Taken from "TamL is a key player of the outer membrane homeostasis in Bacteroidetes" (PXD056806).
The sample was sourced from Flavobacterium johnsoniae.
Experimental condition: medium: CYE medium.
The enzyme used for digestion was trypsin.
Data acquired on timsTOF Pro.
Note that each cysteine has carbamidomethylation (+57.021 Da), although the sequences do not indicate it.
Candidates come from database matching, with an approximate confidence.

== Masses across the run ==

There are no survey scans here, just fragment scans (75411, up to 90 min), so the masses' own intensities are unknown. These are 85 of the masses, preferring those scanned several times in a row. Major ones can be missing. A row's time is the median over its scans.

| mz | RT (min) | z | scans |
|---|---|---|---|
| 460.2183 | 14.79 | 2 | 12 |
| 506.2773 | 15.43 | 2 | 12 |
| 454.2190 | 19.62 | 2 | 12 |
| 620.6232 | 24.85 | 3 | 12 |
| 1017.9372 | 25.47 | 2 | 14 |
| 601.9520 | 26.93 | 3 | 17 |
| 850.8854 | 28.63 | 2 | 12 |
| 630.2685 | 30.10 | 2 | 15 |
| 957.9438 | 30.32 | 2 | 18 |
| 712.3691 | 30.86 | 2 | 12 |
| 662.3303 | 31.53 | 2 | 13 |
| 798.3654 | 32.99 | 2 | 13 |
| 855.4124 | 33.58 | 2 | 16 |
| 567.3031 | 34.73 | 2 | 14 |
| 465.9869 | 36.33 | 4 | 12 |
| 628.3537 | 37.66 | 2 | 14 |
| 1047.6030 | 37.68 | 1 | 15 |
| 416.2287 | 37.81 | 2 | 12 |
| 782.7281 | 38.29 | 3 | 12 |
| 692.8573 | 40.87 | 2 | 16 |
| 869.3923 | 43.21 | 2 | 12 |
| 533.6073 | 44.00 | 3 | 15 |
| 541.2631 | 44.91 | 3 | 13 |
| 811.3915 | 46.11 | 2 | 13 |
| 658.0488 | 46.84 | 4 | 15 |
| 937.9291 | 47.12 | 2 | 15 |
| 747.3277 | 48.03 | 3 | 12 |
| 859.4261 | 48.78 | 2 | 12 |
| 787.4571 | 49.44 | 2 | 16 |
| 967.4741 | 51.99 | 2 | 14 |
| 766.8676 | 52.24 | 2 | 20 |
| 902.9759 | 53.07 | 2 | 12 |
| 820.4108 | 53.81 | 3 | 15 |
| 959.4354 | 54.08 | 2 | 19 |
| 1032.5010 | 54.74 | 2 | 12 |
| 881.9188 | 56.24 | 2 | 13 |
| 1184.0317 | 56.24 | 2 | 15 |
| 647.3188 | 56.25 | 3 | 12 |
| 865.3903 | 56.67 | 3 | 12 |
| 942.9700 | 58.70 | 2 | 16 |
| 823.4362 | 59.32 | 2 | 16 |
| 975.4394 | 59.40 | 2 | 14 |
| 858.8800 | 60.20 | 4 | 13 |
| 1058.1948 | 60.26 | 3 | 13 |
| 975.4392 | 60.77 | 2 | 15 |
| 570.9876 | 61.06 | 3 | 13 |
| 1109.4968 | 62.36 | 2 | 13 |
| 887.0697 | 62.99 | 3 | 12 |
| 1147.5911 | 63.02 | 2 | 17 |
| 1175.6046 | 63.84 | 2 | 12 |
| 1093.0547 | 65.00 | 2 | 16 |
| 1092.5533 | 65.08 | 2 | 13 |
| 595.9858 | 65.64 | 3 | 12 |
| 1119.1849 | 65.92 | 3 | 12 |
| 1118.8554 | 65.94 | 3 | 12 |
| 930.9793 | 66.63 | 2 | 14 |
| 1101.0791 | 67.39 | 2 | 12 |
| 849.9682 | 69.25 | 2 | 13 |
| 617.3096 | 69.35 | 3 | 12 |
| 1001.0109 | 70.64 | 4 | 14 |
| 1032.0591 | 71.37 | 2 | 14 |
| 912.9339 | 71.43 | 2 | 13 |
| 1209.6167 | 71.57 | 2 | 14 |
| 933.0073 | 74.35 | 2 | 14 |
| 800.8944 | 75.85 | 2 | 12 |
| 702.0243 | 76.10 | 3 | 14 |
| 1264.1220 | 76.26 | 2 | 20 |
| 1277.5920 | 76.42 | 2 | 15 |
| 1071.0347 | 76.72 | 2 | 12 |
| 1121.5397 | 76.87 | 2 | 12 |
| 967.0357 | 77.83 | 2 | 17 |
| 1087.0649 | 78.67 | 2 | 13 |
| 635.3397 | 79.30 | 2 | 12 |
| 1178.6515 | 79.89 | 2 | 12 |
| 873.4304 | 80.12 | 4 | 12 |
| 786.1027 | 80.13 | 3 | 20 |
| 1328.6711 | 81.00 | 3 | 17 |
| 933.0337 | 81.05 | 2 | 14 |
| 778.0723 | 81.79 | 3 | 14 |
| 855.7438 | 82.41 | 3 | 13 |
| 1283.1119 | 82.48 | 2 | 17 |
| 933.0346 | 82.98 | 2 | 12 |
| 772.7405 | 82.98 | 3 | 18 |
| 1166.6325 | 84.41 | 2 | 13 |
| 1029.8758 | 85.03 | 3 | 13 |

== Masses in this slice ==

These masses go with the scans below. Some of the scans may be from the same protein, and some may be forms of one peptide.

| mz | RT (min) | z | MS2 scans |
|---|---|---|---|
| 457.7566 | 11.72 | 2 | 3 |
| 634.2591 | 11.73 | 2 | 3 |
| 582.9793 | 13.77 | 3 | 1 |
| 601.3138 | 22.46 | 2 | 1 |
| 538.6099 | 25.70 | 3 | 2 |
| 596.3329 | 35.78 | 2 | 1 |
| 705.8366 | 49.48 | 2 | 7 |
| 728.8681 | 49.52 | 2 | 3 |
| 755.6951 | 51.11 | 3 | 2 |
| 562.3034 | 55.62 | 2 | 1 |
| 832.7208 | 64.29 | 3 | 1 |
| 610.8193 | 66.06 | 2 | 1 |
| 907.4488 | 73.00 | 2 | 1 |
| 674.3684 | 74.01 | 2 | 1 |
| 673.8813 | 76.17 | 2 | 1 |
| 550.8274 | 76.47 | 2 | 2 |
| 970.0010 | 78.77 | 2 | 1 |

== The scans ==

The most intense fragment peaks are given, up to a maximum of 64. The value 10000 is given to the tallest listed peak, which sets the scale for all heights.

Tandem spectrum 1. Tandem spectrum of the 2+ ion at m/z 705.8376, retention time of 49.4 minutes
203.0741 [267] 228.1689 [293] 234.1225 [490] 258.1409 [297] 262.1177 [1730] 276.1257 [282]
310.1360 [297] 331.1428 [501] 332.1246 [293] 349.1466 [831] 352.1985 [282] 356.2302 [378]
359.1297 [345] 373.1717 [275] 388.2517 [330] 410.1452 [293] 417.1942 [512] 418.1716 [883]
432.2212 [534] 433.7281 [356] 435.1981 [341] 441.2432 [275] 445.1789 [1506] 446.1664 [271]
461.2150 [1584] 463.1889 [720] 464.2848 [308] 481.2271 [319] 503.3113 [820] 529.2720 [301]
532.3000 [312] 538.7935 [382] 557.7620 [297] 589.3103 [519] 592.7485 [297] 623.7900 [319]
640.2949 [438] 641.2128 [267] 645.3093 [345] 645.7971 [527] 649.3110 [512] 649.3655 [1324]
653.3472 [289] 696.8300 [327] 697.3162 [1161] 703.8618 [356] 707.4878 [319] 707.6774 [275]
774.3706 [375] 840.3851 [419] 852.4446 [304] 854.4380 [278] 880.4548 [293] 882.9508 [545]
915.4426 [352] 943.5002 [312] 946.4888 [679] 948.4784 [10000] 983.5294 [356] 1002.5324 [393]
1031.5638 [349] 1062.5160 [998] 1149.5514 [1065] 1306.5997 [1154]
Rank 1: NFSNPSDFNLQK (0.90)
Source protein: TonB-linked outer membrane protein, SusC/RagA family (SAMN05444388_101374, A0A1M5GE35)
Matched peaks: a2 at 234.1225 | y2-NH3 at 258.1409 | b2 at 262.1177 | b3-H2O at 331.1428 | b3-NH3 at 332.1246 | b3 at 349.1466 | y3 at 388.2517 | a4 at 435.1981 | b4-H2O at 445.1789 | b4-NH3 at 446.1664 | b4 at 463.1889 | y11-NH3++ at 640.2949 | y5 at 649.3655 | precursor-H2O++ at 696.8300 | precursor-NH3++ at 697.3162 | y8 at 948.4784 | y9 at 1062.5160 | y10 at 1149.5514

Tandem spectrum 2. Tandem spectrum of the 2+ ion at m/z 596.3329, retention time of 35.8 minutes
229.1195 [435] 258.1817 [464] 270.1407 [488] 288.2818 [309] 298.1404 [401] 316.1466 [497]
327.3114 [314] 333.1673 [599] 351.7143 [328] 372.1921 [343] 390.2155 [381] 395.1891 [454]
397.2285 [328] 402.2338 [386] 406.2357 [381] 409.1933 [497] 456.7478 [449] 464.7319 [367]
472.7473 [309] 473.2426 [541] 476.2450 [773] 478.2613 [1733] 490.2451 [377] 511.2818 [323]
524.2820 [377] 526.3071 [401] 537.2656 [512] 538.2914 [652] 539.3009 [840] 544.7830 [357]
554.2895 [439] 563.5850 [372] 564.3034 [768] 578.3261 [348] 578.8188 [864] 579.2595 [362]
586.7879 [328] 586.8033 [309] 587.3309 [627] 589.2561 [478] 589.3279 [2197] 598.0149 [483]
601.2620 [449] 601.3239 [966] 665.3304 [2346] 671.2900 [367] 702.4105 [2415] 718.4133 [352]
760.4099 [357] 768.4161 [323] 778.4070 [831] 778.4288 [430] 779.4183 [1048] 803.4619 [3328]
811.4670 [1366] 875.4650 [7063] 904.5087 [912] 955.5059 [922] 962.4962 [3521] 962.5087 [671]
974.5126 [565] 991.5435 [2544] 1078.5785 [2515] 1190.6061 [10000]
Rank 1: LSSTTLLNTNK (0.99)
Source protein: TonB-dependent receptor (Fjoh_1696, A5FJ96)
Matched peaks: b3-H2O at 270.1407 | y6++ at 351.7143 | y7++ at 402.2338 | y4 at 476.2450 | b5 at 490.2451 | precursor-H2O++ at 587.3309 | y5 at 589.3279 | y6 at 702.4105 | y7 at 803.4619 | y8 at 904.5087 | y9-NH3 at 974.5126 | y9 at 991.5435 | y10 at 1078.5785
Probably co-isolated: DLSPLAGM(ox)DKK, 2+, precursor 595.81. Ions: b2 at 229.1195 | y4 at 537.2656 | y6 at 665.3304 | y7 at 778.4070 | y8 at 875.4650 | y9 at 962.4962

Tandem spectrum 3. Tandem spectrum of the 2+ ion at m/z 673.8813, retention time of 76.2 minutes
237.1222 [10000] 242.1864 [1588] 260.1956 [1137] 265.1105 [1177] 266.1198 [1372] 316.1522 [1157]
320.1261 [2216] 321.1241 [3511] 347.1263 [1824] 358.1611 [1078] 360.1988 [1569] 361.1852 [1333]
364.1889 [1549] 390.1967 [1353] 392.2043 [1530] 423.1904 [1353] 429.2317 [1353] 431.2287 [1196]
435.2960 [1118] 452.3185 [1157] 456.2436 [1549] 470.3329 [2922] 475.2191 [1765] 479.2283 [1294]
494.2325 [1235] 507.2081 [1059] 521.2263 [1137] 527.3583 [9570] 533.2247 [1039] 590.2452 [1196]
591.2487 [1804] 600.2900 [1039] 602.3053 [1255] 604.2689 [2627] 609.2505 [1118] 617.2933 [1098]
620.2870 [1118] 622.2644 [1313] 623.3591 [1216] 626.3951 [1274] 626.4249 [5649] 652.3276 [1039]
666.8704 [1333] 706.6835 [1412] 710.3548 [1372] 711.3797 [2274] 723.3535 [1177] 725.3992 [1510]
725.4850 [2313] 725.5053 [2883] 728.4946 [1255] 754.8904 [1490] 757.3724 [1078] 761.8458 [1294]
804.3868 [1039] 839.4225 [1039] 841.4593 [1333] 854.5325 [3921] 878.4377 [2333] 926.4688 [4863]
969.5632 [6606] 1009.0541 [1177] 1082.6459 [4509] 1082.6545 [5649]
Rank 1: TYIDEVVGPLLK (0.99)
Source protein: TonB-dependent receptor (Fjoh_1696, A5FJ96)
Matched peaks: a2 at 237.1222 | y2-H2O at 242.1864 | y2 at 260.1956 | internal IDE at 358.1611 | b3-H2O at 360.1988 | y4 at 470.3329 | b4-H2O at 475.2191 | internal YIDE at 521.2263 | y5 at 527.3583 | b5-H2O at 604.2689 | b5 at 622.2644 | y11++ at 623.3591 | y6 at 626.4249 | y7 at 725.4850 | y8 at 854.5325 | y9 at 969.5632 | y10 at 1082.6459

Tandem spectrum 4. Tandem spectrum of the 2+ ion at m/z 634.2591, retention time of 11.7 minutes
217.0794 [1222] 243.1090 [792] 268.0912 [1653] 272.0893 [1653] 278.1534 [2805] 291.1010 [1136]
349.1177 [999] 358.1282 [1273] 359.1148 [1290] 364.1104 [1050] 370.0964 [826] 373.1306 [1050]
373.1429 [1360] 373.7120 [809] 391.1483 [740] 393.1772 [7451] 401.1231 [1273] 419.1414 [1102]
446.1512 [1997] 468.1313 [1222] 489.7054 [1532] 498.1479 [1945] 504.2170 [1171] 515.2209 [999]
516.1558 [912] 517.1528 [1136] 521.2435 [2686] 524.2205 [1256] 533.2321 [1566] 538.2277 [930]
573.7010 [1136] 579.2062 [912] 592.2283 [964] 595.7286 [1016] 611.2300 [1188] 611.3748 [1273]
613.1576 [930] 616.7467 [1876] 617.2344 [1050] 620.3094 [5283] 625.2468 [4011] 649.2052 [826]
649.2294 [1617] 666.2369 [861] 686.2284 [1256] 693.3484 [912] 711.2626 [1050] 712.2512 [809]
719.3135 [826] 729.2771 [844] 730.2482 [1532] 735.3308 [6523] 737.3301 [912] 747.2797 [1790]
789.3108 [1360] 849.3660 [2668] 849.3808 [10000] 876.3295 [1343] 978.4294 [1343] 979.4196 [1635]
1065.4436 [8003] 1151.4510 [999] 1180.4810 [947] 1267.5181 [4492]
Rank 1: SDSENDVQDMK (0.99)
Source protein: TonB-dependent receptor (Fjoh_1696, A5FJ96)
Matched peaks: b3-H2O at 272.0893 | y2 at 278.1534 | a4 at 391.1483 | y3 at 393.1772 | b4-H2O at 401.1231 | b4 at 419.1414 | internal DSEN at 446.1512 | y8++ at 489.7054 | y4-NH3 at 504.2170 | b5-NH3 at 516.1558 | y4 at 521.2435 | y9-H2O++ at 524.2205 | y9++ at 533.2321 | y5 at 620.3094 | precursor-H2O++ at 625.2468 | b7-H2O at 729.2771 | b7-NH3 at 730.2482 | y6 at 735.3308 | b7 at 747.2797 | y7 at 849.3808 | y8 at 978.4294 | y9 at 1065.4436 | y10 at 1180.4810 | precursor at 1267.5181

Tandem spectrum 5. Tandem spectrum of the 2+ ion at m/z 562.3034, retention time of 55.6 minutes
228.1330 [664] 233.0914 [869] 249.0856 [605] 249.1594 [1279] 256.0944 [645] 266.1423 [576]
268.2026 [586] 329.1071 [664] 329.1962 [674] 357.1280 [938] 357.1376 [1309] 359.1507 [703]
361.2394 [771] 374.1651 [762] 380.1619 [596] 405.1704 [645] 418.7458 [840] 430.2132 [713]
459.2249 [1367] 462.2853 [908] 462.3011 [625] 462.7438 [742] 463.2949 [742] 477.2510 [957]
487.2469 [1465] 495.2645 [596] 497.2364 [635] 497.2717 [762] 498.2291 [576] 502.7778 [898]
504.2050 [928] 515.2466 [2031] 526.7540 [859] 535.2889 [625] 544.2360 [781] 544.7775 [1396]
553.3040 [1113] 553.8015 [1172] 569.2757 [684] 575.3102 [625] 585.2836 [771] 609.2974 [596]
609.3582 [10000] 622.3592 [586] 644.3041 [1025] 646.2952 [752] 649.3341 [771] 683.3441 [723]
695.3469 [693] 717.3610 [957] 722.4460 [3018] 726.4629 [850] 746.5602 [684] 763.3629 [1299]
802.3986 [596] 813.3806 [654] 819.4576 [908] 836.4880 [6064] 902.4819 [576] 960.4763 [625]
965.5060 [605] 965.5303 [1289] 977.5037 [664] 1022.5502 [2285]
Rank 1: TGENLFTITK (0.99)
Source protein: TonB-linked outer membrane protein, SusC/RagA family (SAMN05444388_101374, A0A1M5GE35)
Matched peaks: internal NL at 228.1330 | y3 at 361.2394 | y7++ at 418.7458 | b5-H2O at 497.2364 | y9-H2O++ at 502.7778 | b5 at 515.2466 | precursor-H2O++ at 553.3040 | precursor-H2O++ isotope at 553.8015 | y5 at 609.3582 | b6-H2O at 644.3041 | y6 at 722.4460 | b7 at 763.3629 | y7-NH3 at 819.4576 | y7 at 836.4880 | b9-NH3 at 960.4763 | y8 at 965.5303 | b9 at 977.5037 | y9 at 1022.5502

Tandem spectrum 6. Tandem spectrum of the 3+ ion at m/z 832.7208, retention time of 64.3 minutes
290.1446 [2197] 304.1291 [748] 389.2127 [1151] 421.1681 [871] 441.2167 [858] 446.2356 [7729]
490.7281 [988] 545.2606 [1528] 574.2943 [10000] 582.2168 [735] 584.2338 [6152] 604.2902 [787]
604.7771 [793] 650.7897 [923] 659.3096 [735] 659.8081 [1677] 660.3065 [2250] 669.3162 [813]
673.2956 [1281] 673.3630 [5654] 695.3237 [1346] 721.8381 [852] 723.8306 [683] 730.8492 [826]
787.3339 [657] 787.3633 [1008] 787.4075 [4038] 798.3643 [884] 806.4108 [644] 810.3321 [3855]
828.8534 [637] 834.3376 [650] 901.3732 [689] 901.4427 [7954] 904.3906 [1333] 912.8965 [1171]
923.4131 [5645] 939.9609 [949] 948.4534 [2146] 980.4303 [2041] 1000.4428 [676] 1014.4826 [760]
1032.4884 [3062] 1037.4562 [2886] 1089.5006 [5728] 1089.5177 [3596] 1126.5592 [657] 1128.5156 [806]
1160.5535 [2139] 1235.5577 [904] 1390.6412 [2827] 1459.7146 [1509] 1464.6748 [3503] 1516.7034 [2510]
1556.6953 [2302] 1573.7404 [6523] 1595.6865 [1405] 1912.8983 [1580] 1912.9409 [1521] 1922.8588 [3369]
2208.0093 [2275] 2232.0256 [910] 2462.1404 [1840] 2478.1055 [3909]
Rank 1: YTGFDPEIGGPTTAGMNNVQGVDR (0.99)
Source protein: TonB-linked outer membrane protein, SusC/RagA family (SAMN05444388_101374, A0A1M5GE35)
Matched peaks: y2 at 290.1446 | b3-H2O at 304.1291 | y3 at 389.2127 | internal TGFD at 421.1681 | y4 at 446.2356 | y10++ at 545.2606 | y5 at 574.2943 | b5 at 584.2338 | y6 at 673.3630 | y14-NH3++ at 721.8381 | y16++ at 787.3633 | y7 at 787.4075 | b7 at 810.3321 | y8 at 901.4427 | b8 at 923.4131 | y19-NH3++ at 948.4534 | b9 at 980.4303 | y20++ at 1014.4826 | y9 at 1032.4884 | b10 at 1037.4562 | y10 at 1089.5177 | y11 at 1160.5535 | b12 at 1235.5577 | y14 at 1459.7146 | b15 at 1464.6748 | y15 at 1516.7034 | y16-NH3 at 1556.6953 | y16 at 1573.7404 | b16 at 1595.6865 | y19 at 1912.8983 | b19 at 1922.8588 | y22 at 2232.0256

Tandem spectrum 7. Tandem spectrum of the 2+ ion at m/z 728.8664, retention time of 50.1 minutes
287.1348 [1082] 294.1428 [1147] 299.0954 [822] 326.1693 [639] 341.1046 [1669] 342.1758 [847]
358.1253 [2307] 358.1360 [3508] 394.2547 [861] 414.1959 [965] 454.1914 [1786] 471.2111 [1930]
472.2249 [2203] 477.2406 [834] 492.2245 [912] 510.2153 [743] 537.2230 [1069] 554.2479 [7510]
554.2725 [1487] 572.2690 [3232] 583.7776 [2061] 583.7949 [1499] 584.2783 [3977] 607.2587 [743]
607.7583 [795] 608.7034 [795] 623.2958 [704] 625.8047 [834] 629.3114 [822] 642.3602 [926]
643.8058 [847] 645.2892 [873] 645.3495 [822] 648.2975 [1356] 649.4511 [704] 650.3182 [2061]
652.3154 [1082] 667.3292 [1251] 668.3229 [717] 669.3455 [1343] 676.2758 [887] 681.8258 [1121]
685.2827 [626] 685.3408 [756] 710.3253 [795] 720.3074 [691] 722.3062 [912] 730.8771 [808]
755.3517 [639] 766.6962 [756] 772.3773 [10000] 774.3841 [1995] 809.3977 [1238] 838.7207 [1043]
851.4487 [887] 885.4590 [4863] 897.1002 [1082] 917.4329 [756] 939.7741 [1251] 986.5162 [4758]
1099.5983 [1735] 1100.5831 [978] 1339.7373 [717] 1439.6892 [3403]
Rank 1: NNELTIPDGQIDK (0.90)
Source protein: Hypothetical lipoprotein (Fjoh_1342, A5FK97)
Matched peaks: internal IPD at 326.1693 | b3-NH3 at 341.1046 | b3 at 358.1360 | internal DGQI at 414.1959 | b4-NH3 at 454.1914 | b4 at 471.2111 | b5-H2O at 554.2479 | b5 at 572.2690 | b6-H2O at 667.3292 | b6-NH3 at 668.3229 | b6 at 685.3408 | y7-NH3 at 755.3517 | y7 at 772.3773 | y8 at 885.4590 | y9 at 986.5162 | y10 at 1099.5983

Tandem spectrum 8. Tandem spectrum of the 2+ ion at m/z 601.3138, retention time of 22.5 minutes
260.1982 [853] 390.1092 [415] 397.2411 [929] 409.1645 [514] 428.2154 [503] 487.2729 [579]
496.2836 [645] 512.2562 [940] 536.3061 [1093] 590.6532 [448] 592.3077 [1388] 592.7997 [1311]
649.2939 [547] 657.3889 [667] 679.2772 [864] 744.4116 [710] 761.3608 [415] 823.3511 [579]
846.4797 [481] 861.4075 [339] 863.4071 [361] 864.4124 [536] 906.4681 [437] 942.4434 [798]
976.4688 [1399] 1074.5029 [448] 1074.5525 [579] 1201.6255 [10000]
Rank 1: KPIDVNCDLK (0.90)
Source protein: Hypothetical lipoprotein (Fjoh_1342, A5FK97)
Matched peaks: y2 at 260.1982 | internal NCD at 390.1092 | b5-NH3 at 536.3061 | precursor-H2O++ at 592.3077 | precursor-NH3++ at 592.7997 | y5 at 649.2939 | y7 at 863.4071 | b8 at 942.4434 | y8 at 976.4688 | precursor at 1201.6255

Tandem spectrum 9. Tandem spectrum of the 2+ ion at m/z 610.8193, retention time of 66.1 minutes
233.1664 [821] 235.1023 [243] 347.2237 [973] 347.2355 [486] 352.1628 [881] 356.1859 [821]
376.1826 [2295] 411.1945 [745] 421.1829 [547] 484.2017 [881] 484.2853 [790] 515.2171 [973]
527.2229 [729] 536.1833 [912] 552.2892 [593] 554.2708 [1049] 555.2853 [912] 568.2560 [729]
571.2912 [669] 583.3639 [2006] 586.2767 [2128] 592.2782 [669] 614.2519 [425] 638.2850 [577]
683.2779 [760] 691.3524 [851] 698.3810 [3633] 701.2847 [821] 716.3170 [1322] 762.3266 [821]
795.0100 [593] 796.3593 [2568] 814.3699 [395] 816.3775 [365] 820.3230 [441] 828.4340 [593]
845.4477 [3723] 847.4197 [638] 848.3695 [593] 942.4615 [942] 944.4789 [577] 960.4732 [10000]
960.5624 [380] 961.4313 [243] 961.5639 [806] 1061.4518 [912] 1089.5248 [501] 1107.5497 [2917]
Rank 1: LFDFDVHSLK (0.99)
Source protein: Hypothetical lipoprotein (Fjoh_1342, A5FK97)
Matched peaks: a2 at 233.1664 | y3 at 347.2237 | b3 at 376.1826 | y4 at 484.2853 | y9++ at 554.2708 | y5 at 583.3639 | b5 at 638.2850 | y6 at 698.3810 | y7-NH3 at 828.4340 | y7 at 845.4477 | y8-H2O at 942.4615 | y8 at 960.4732 | b8 at 961.4313 | y9-H2O at 1089.5248 | y9 at 1107.5497

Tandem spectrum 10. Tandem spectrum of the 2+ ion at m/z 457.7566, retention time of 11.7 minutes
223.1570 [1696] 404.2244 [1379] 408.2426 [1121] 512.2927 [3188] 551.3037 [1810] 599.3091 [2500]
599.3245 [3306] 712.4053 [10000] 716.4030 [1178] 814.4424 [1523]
Rank 1: TTISSHLR (0.90)
Source protein: Hypothetical lipoprotein (Fjoh_1342, A5FK97)
Matched peaks: y3-NH3 at 408.2426 | y4 at 512.2927 | y5 at 599.3245 | y6 at 712.4053

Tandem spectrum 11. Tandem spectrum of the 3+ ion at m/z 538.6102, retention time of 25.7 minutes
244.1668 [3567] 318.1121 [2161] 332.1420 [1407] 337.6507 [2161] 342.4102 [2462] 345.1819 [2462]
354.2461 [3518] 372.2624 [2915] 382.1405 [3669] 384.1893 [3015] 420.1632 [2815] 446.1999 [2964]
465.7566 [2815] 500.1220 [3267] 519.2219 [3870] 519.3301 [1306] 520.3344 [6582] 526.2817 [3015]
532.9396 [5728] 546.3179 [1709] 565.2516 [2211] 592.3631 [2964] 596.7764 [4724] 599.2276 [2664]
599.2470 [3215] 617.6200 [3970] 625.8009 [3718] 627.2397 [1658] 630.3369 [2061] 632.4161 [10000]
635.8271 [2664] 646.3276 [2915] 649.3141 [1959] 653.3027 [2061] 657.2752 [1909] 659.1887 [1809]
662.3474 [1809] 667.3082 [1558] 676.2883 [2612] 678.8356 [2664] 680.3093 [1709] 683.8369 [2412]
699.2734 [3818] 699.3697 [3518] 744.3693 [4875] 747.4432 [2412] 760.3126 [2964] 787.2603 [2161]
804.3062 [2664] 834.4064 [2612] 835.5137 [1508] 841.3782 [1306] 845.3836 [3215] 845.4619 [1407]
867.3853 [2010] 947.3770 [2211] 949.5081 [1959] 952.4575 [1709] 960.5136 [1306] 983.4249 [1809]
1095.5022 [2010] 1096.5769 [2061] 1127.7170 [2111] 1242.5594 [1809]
Rank 1: TKDGYTNSDIFKPK (0.99)
Source protein: Hypothetical lipoprotein (Fjoh_1342, A5FK97)
Matched peaks: y2 at 244.1668 | b3 at 345.1819 | y3 at 372.2624 | b4-H2O at 384.1893 | y8-H2O++ at 465.7566 | y4 at 519.3301 | precursor-NH3+++ at 532.9396 | y5 at 632.4161 | y12-H2O++ at 683.8369 | y6 at 747.4432 | b8 at 867.3853 | b10 at 1095.5022 | b11 at 1242.5594

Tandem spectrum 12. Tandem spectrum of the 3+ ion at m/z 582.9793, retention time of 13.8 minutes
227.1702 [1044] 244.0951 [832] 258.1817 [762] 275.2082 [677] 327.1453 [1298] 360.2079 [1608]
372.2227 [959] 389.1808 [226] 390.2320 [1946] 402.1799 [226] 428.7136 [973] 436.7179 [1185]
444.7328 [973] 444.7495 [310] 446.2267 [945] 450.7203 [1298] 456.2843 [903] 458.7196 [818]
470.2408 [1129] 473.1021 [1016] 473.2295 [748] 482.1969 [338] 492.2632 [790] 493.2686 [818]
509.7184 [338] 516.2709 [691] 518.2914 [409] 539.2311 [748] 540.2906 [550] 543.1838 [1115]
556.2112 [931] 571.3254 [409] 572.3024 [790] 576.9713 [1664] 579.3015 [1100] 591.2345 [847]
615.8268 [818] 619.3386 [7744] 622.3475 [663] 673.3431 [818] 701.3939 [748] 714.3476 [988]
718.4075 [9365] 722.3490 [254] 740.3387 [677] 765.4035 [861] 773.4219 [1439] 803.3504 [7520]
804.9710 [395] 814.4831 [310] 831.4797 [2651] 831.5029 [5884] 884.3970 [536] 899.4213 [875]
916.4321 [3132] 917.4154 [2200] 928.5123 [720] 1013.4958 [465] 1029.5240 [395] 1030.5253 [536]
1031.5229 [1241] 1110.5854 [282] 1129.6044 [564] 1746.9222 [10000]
Rank 1: TTDNKNEILVTQDKK (0.99)
Source protein: TonB-dependent receptor (Fjoh_1696, A5FJ96)
Matched peaks: y2-NH3 at 258.1817 | y2 at 275.2082 | y3-H2O at 372.2227 | y3 at 390.2320 | b7++ at 402.1799 | b8++ at 458.7196 | y4 at 518.2914 | precursor-H2O+++ at 576.9713 | y5 at 619.3386 | y6 at 718.4075 | b7 at 803.3504 | y7 at 831.5029 | b8-NH3 at 899.4213 | b8 at 916.4321 | b9 at 1029.5240 | b10-H2O at 1110.5854 | precursor at 1746.9222

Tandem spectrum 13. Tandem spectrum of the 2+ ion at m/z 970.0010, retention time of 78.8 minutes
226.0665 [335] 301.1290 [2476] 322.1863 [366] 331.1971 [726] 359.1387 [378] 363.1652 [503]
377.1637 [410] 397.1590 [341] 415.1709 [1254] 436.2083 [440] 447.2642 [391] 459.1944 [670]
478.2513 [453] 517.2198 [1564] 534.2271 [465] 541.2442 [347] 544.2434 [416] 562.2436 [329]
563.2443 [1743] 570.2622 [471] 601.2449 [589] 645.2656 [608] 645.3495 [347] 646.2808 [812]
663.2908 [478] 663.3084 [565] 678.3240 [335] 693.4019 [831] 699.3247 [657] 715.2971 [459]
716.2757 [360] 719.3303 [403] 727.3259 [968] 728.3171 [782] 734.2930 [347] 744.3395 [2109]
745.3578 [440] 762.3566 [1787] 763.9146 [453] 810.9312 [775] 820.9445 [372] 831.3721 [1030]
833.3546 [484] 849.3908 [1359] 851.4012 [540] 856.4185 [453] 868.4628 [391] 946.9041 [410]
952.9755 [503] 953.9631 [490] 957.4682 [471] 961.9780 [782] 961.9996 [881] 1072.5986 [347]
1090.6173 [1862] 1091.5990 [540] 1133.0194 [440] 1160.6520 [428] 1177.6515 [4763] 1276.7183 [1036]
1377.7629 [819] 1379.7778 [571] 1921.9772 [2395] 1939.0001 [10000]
Rank 1: WNNFTVSPSLTTIFSPK (0.90)
Source protein: TonB-dependent receptor (Fjoh_1696, A5FJ96)
Matched peaks: b2 at 301.1290 | y3 at 331.1971 | internal NFT at 363.1652 | b3-H2O at 397.1590 | b3 at 415.1709 | b4 at 562.2436 | b5 at 663.2908 | b6-H2O at 744.3395 | b6 at 762.3566 | y15-H2O++ at 810.9312 | b7-H2O at 831.3721 | b7 at 849.3908 | y16-NH3++ at 868.4628 | y10-H2O at 1072.5986 | y10 at 1090.6173 | y11 at 1177.6515 | y12 at 1276.7183 | y13 at 1377.7629 | precursor at 1939.0001

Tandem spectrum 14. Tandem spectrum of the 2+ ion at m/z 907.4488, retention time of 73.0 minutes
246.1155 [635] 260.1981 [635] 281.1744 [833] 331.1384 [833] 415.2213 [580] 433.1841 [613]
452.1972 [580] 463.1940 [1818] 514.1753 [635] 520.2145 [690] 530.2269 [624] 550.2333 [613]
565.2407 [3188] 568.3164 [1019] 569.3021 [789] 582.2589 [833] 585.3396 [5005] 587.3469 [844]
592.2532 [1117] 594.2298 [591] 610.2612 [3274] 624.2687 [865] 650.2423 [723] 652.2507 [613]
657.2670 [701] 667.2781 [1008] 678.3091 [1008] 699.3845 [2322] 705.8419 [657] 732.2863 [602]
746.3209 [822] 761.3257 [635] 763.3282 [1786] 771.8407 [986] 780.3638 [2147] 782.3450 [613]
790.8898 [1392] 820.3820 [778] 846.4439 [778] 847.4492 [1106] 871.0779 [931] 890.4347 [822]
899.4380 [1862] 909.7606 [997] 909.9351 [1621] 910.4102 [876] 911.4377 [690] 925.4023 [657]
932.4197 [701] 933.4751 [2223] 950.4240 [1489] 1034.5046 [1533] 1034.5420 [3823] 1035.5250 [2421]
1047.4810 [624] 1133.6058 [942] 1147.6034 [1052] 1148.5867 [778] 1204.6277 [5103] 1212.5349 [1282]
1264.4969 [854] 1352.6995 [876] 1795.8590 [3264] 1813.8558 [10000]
Rank 1: SFNNFGITSFNPNNIK (0.99)
Source protein: Hypothetical lipoprotein (Fjoh_1342, A5FK97)
Matched peaks: y2 at 260.1981 | b3-H2O at 331.1384 | internal NNFG at 433.1841 | b4 at 463.1940 | y5-NH3 at 568.3164 | y5 at 585.3396 | b5-H2O at 592.2532 | b5 at 610.2612 | b6 at 667.2781 | y6 at 699.3845 | b7-NH3 at 763.3282 | b7 at 780.3638 | y7 at 846.4439 | y8 at 933.4751 | b9-H2O at 950.4240 | y9 at 1034.5420 | y10 at 1147.6034 | y11 at 1204.6277 | b11-NH3 at 1212.5349

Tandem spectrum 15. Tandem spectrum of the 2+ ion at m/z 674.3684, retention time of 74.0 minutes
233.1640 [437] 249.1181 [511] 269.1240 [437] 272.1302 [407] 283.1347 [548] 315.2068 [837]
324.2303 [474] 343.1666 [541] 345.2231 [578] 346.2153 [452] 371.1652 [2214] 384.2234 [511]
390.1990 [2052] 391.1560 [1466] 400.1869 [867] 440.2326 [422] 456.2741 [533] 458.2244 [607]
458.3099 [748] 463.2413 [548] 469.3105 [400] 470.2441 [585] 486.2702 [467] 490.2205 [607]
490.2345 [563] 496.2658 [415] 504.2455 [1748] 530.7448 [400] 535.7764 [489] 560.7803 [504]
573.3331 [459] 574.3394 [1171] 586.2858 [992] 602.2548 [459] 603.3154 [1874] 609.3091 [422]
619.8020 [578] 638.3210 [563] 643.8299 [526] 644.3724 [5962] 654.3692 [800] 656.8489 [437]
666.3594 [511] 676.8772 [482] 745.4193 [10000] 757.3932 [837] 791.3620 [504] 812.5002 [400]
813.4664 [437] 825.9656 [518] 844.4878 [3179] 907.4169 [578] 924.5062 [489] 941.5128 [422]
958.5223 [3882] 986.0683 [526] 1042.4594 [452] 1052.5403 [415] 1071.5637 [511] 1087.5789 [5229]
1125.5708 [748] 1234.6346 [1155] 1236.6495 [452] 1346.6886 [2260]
Rank 1: LFENVTADLGLR (0.99)
Source protein: TonB-dependent receptor (Fjoh_1696, A5FJ96)
Matched peaks: a2 at 233.1640 | y3 at 345.2231 | b3 at 390.1990 | y4 at 458.3099 | b4 at 504.2455 | y10-NH3++ at 535.7764 | y5 at 573.3331 | b5-NH3 at 586.2858 | b5 at 603.3154 | y11-NH3++ at 609.3091 | y6 at 644.3724 | y7 at 745.4193 | b7-H2O at 757.3932 | y8 at 844.4878 | y9-NH3 at 941.5128 | y9 at 958.5223 | y10 at 1087.5789 | y11 at 1234.6346

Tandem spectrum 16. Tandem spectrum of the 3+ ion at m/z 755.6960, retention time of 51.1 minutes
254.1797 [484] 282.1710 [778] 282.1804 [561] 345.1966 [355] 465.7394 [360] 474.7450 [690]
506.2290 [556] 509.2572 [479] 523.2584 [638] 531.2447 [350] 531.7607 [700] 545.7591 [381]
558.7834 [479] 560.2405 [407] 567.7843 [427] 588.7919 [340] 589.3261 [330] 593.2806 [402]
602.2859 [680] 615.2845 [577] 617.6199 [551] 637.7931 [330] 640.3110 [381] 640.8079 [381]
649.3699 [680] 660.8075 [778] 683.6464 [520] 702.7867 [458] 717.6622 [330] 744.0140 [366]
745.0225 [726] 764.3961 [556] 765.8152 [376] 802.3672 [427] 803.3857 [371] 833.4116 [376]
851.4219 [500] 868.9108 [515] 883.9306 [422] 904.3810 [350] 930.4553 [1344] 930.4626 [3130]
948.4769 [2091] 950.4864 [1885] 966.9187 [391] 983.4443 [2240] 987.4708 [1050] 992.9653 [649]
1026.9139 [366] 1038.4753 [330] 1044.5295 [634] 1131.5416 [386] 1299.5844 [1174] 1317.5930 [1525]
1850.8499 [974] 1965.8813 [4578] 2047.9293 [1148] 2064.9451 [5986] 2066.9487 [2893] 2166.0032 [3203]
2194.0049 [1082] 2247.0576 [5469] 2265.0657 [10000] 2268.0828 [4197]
Against scan 1, the neutral mass is about 854.41 Da heavier. The peaks in common include that scan's y5 and y8. Shifted by that mass: that scan's b4 to 1317.5930 (b12 here).
Rank 1: VTVDDTNKNFS(-h2o)NPSDFNLQK (0.80); else something unlisted (0.20)
Source protein: TonB-linked outer membrane protein, SusC/RagA family (SAMN05444388_101374, A0A1M5GE35), if the peptide is right
Matched peaks: b3-H2O at 282.1804 | y8-H2O++ at 465.7394 | y8++ at 474.7450 | y9-NH3++ at 523.2584 | y9++ at 531.7607 | b10++ at 567.7843 | b11-H2O++ at 593.2806 | b11++ at 602.2859 | y5 at 649.3699 | y6 at 764.3961 | y7-H2O at 833.4116 | y7 at 851.4219 | y8-H2O at 930.4626 | y8 at 948.4769 | y17++ at 983.4443 | b9 at 987.4708 | y9-H2O at 1044.5295 | y10 at 1131.5416 | b12-H2O at 1299.5844 | b12 at 1317.5930 | y16 at 1850.8499 | y17 at 1965.8813 | y18-NH3 at 2047.9293 | y18 at 2064.9451 | y19 at 2166.0032 | precursor at 2265.0657

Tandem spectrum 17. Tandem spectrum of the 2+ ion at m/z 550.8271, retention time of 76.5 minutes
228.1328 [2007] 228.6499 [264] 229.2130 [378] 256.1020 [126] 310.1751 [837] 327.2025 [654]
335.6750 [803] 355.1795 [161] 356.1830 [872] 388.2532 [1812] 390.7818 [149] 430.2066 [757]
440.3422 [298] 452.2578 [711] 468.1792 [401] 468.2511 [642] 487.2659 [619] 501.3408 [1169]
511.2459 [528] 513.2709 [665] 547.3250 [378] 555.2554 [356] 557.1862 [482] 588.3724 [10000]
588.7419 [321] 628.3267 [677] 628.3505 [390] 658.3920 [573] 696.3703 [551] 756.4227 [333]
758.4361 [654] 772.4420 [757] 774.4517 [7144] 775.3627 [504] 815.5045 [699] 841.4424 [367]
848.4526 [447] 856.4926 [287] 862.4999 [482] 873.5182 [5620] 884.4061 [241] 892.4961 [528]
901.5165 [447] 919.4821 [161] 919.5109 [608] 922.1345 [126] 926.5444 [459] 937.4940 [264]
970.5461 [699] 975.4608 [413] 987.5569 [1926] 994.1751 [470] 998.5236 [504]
Rank 1: LNVWSLLQK (0.99)
Source protein: Hypothetical lipoprotein (Fjoh_1342, A5FK97)
Matched peaks: b2 at 228.1328 | b3-NH3 at 310.1751 | b3 at 327.2025 | y3 at 388.2532 | y4 at 501.3408 | y5 at 588.3724 | b6-NH3 at 696.3703 | y6 at 774.4517 | y7-NH3 at 856.4926 | y7 at 873.5182 | y8-NH3 at 970.5461 | y8 at 987.5569

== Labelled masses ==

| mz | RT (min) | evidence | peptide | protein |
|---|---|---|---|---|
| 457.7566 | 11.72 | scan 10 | TTISSHLR | Hypothetical lipoprotein (A5FK97) |
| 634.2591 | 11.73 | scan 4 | SDSENDVQDMK | TonB-dependent receptor (A5FJ96) |
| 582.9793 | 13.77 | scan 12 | TTDNKNEILVTQDKK | TonB-dependent receptor (A5FJ96) |
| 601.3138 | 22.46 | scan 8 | KPIDVNCDLK | Hypothetical lipoprotein (A5FK97) |
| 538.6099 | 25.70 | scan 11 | TKDGYTNSDIFKPK | Hypothetical lipoprotein (A5FK97) |
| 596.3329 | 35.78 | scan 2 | LSSTTLLNTNK | TonB-dependent receptor (A5FJ96) |
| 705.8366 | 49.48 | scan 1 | NFSNPSDFNLQK | TonB-linked outer membrane protein, SusC/RagA family (A0A1M5GE35) |
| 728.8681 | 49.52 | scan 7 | NNELTIPDGQIDK | Hypothetical lipoprotein (A5FK97) |
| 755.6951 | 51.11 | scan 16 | VTVDDTNKNFS(-h2o)NPSDFNLQK (uncertain) | TonB-linked outer membrane protein, SusC/RagA family (A0A1M5GE35), if the peptide is right |
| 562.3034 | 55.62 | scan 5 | TGENLFTITK | TonB-linked outer membrane protein, SusC/RagA family (A0A1M5GE35) |
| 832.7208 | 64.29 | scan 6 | YTGFDPEIGGPTTAGMNNVQGVDR | TonB-linked outer membrane protein, SusC/RagA family (A0A1M5GE35) |
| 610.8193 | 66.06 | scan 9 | LFDFDVHSLK | Hypothetical lipoprotein (A5FK97) |
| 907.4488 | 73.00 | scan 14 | SFNNFGITSFNPNNIK | Hypothetical lipoprotein (A5FK97) |
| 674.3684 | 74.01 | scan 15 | LFENVTADLGLR | TonB-dependent receptor (A5FJ96) |
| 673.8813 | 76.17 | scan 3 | TYIDEVVGPLLK | TonB-dependent receptor (A5FJ96) |
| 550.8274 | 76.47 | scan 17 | LNVWSLLQK | Hypothetical lipoprotein (A5FK97) |
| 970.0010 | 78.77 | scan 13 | WNNFTVSPSLTTIFSPK | TonB-dependent receptor (A5FJ96) |

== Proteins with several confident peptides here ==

- Scans 1, 5 and 6: 3 peptides of TonB-linked outer membrane protein, SusC/RagA family (SAMN05444388_101374, A0A1M5GE35). These scans cover residues 955-966 and 999-1032 of its 1049 residues. Scan 16 may belong here too.
- Scans 2, 3, 4, 12, 13 and 15: 6 peptides of TonB-dependent receptor (Fjoh_1696, A5FJ96). These scans cover residues 219-229, 267-289, 335-351, 447-458 and 727-741 of its 756 residues.
- Scans 7, 8, 9, 10, 11, 14 and 17: 7 peptides of Hypothetical lipoprotein (Fjoh_1342, A5FK97). These scans cover residues 116-124, 143-156, 191-200, 314-323, 342-354, 560-567 and 651-666 of its 820 residues.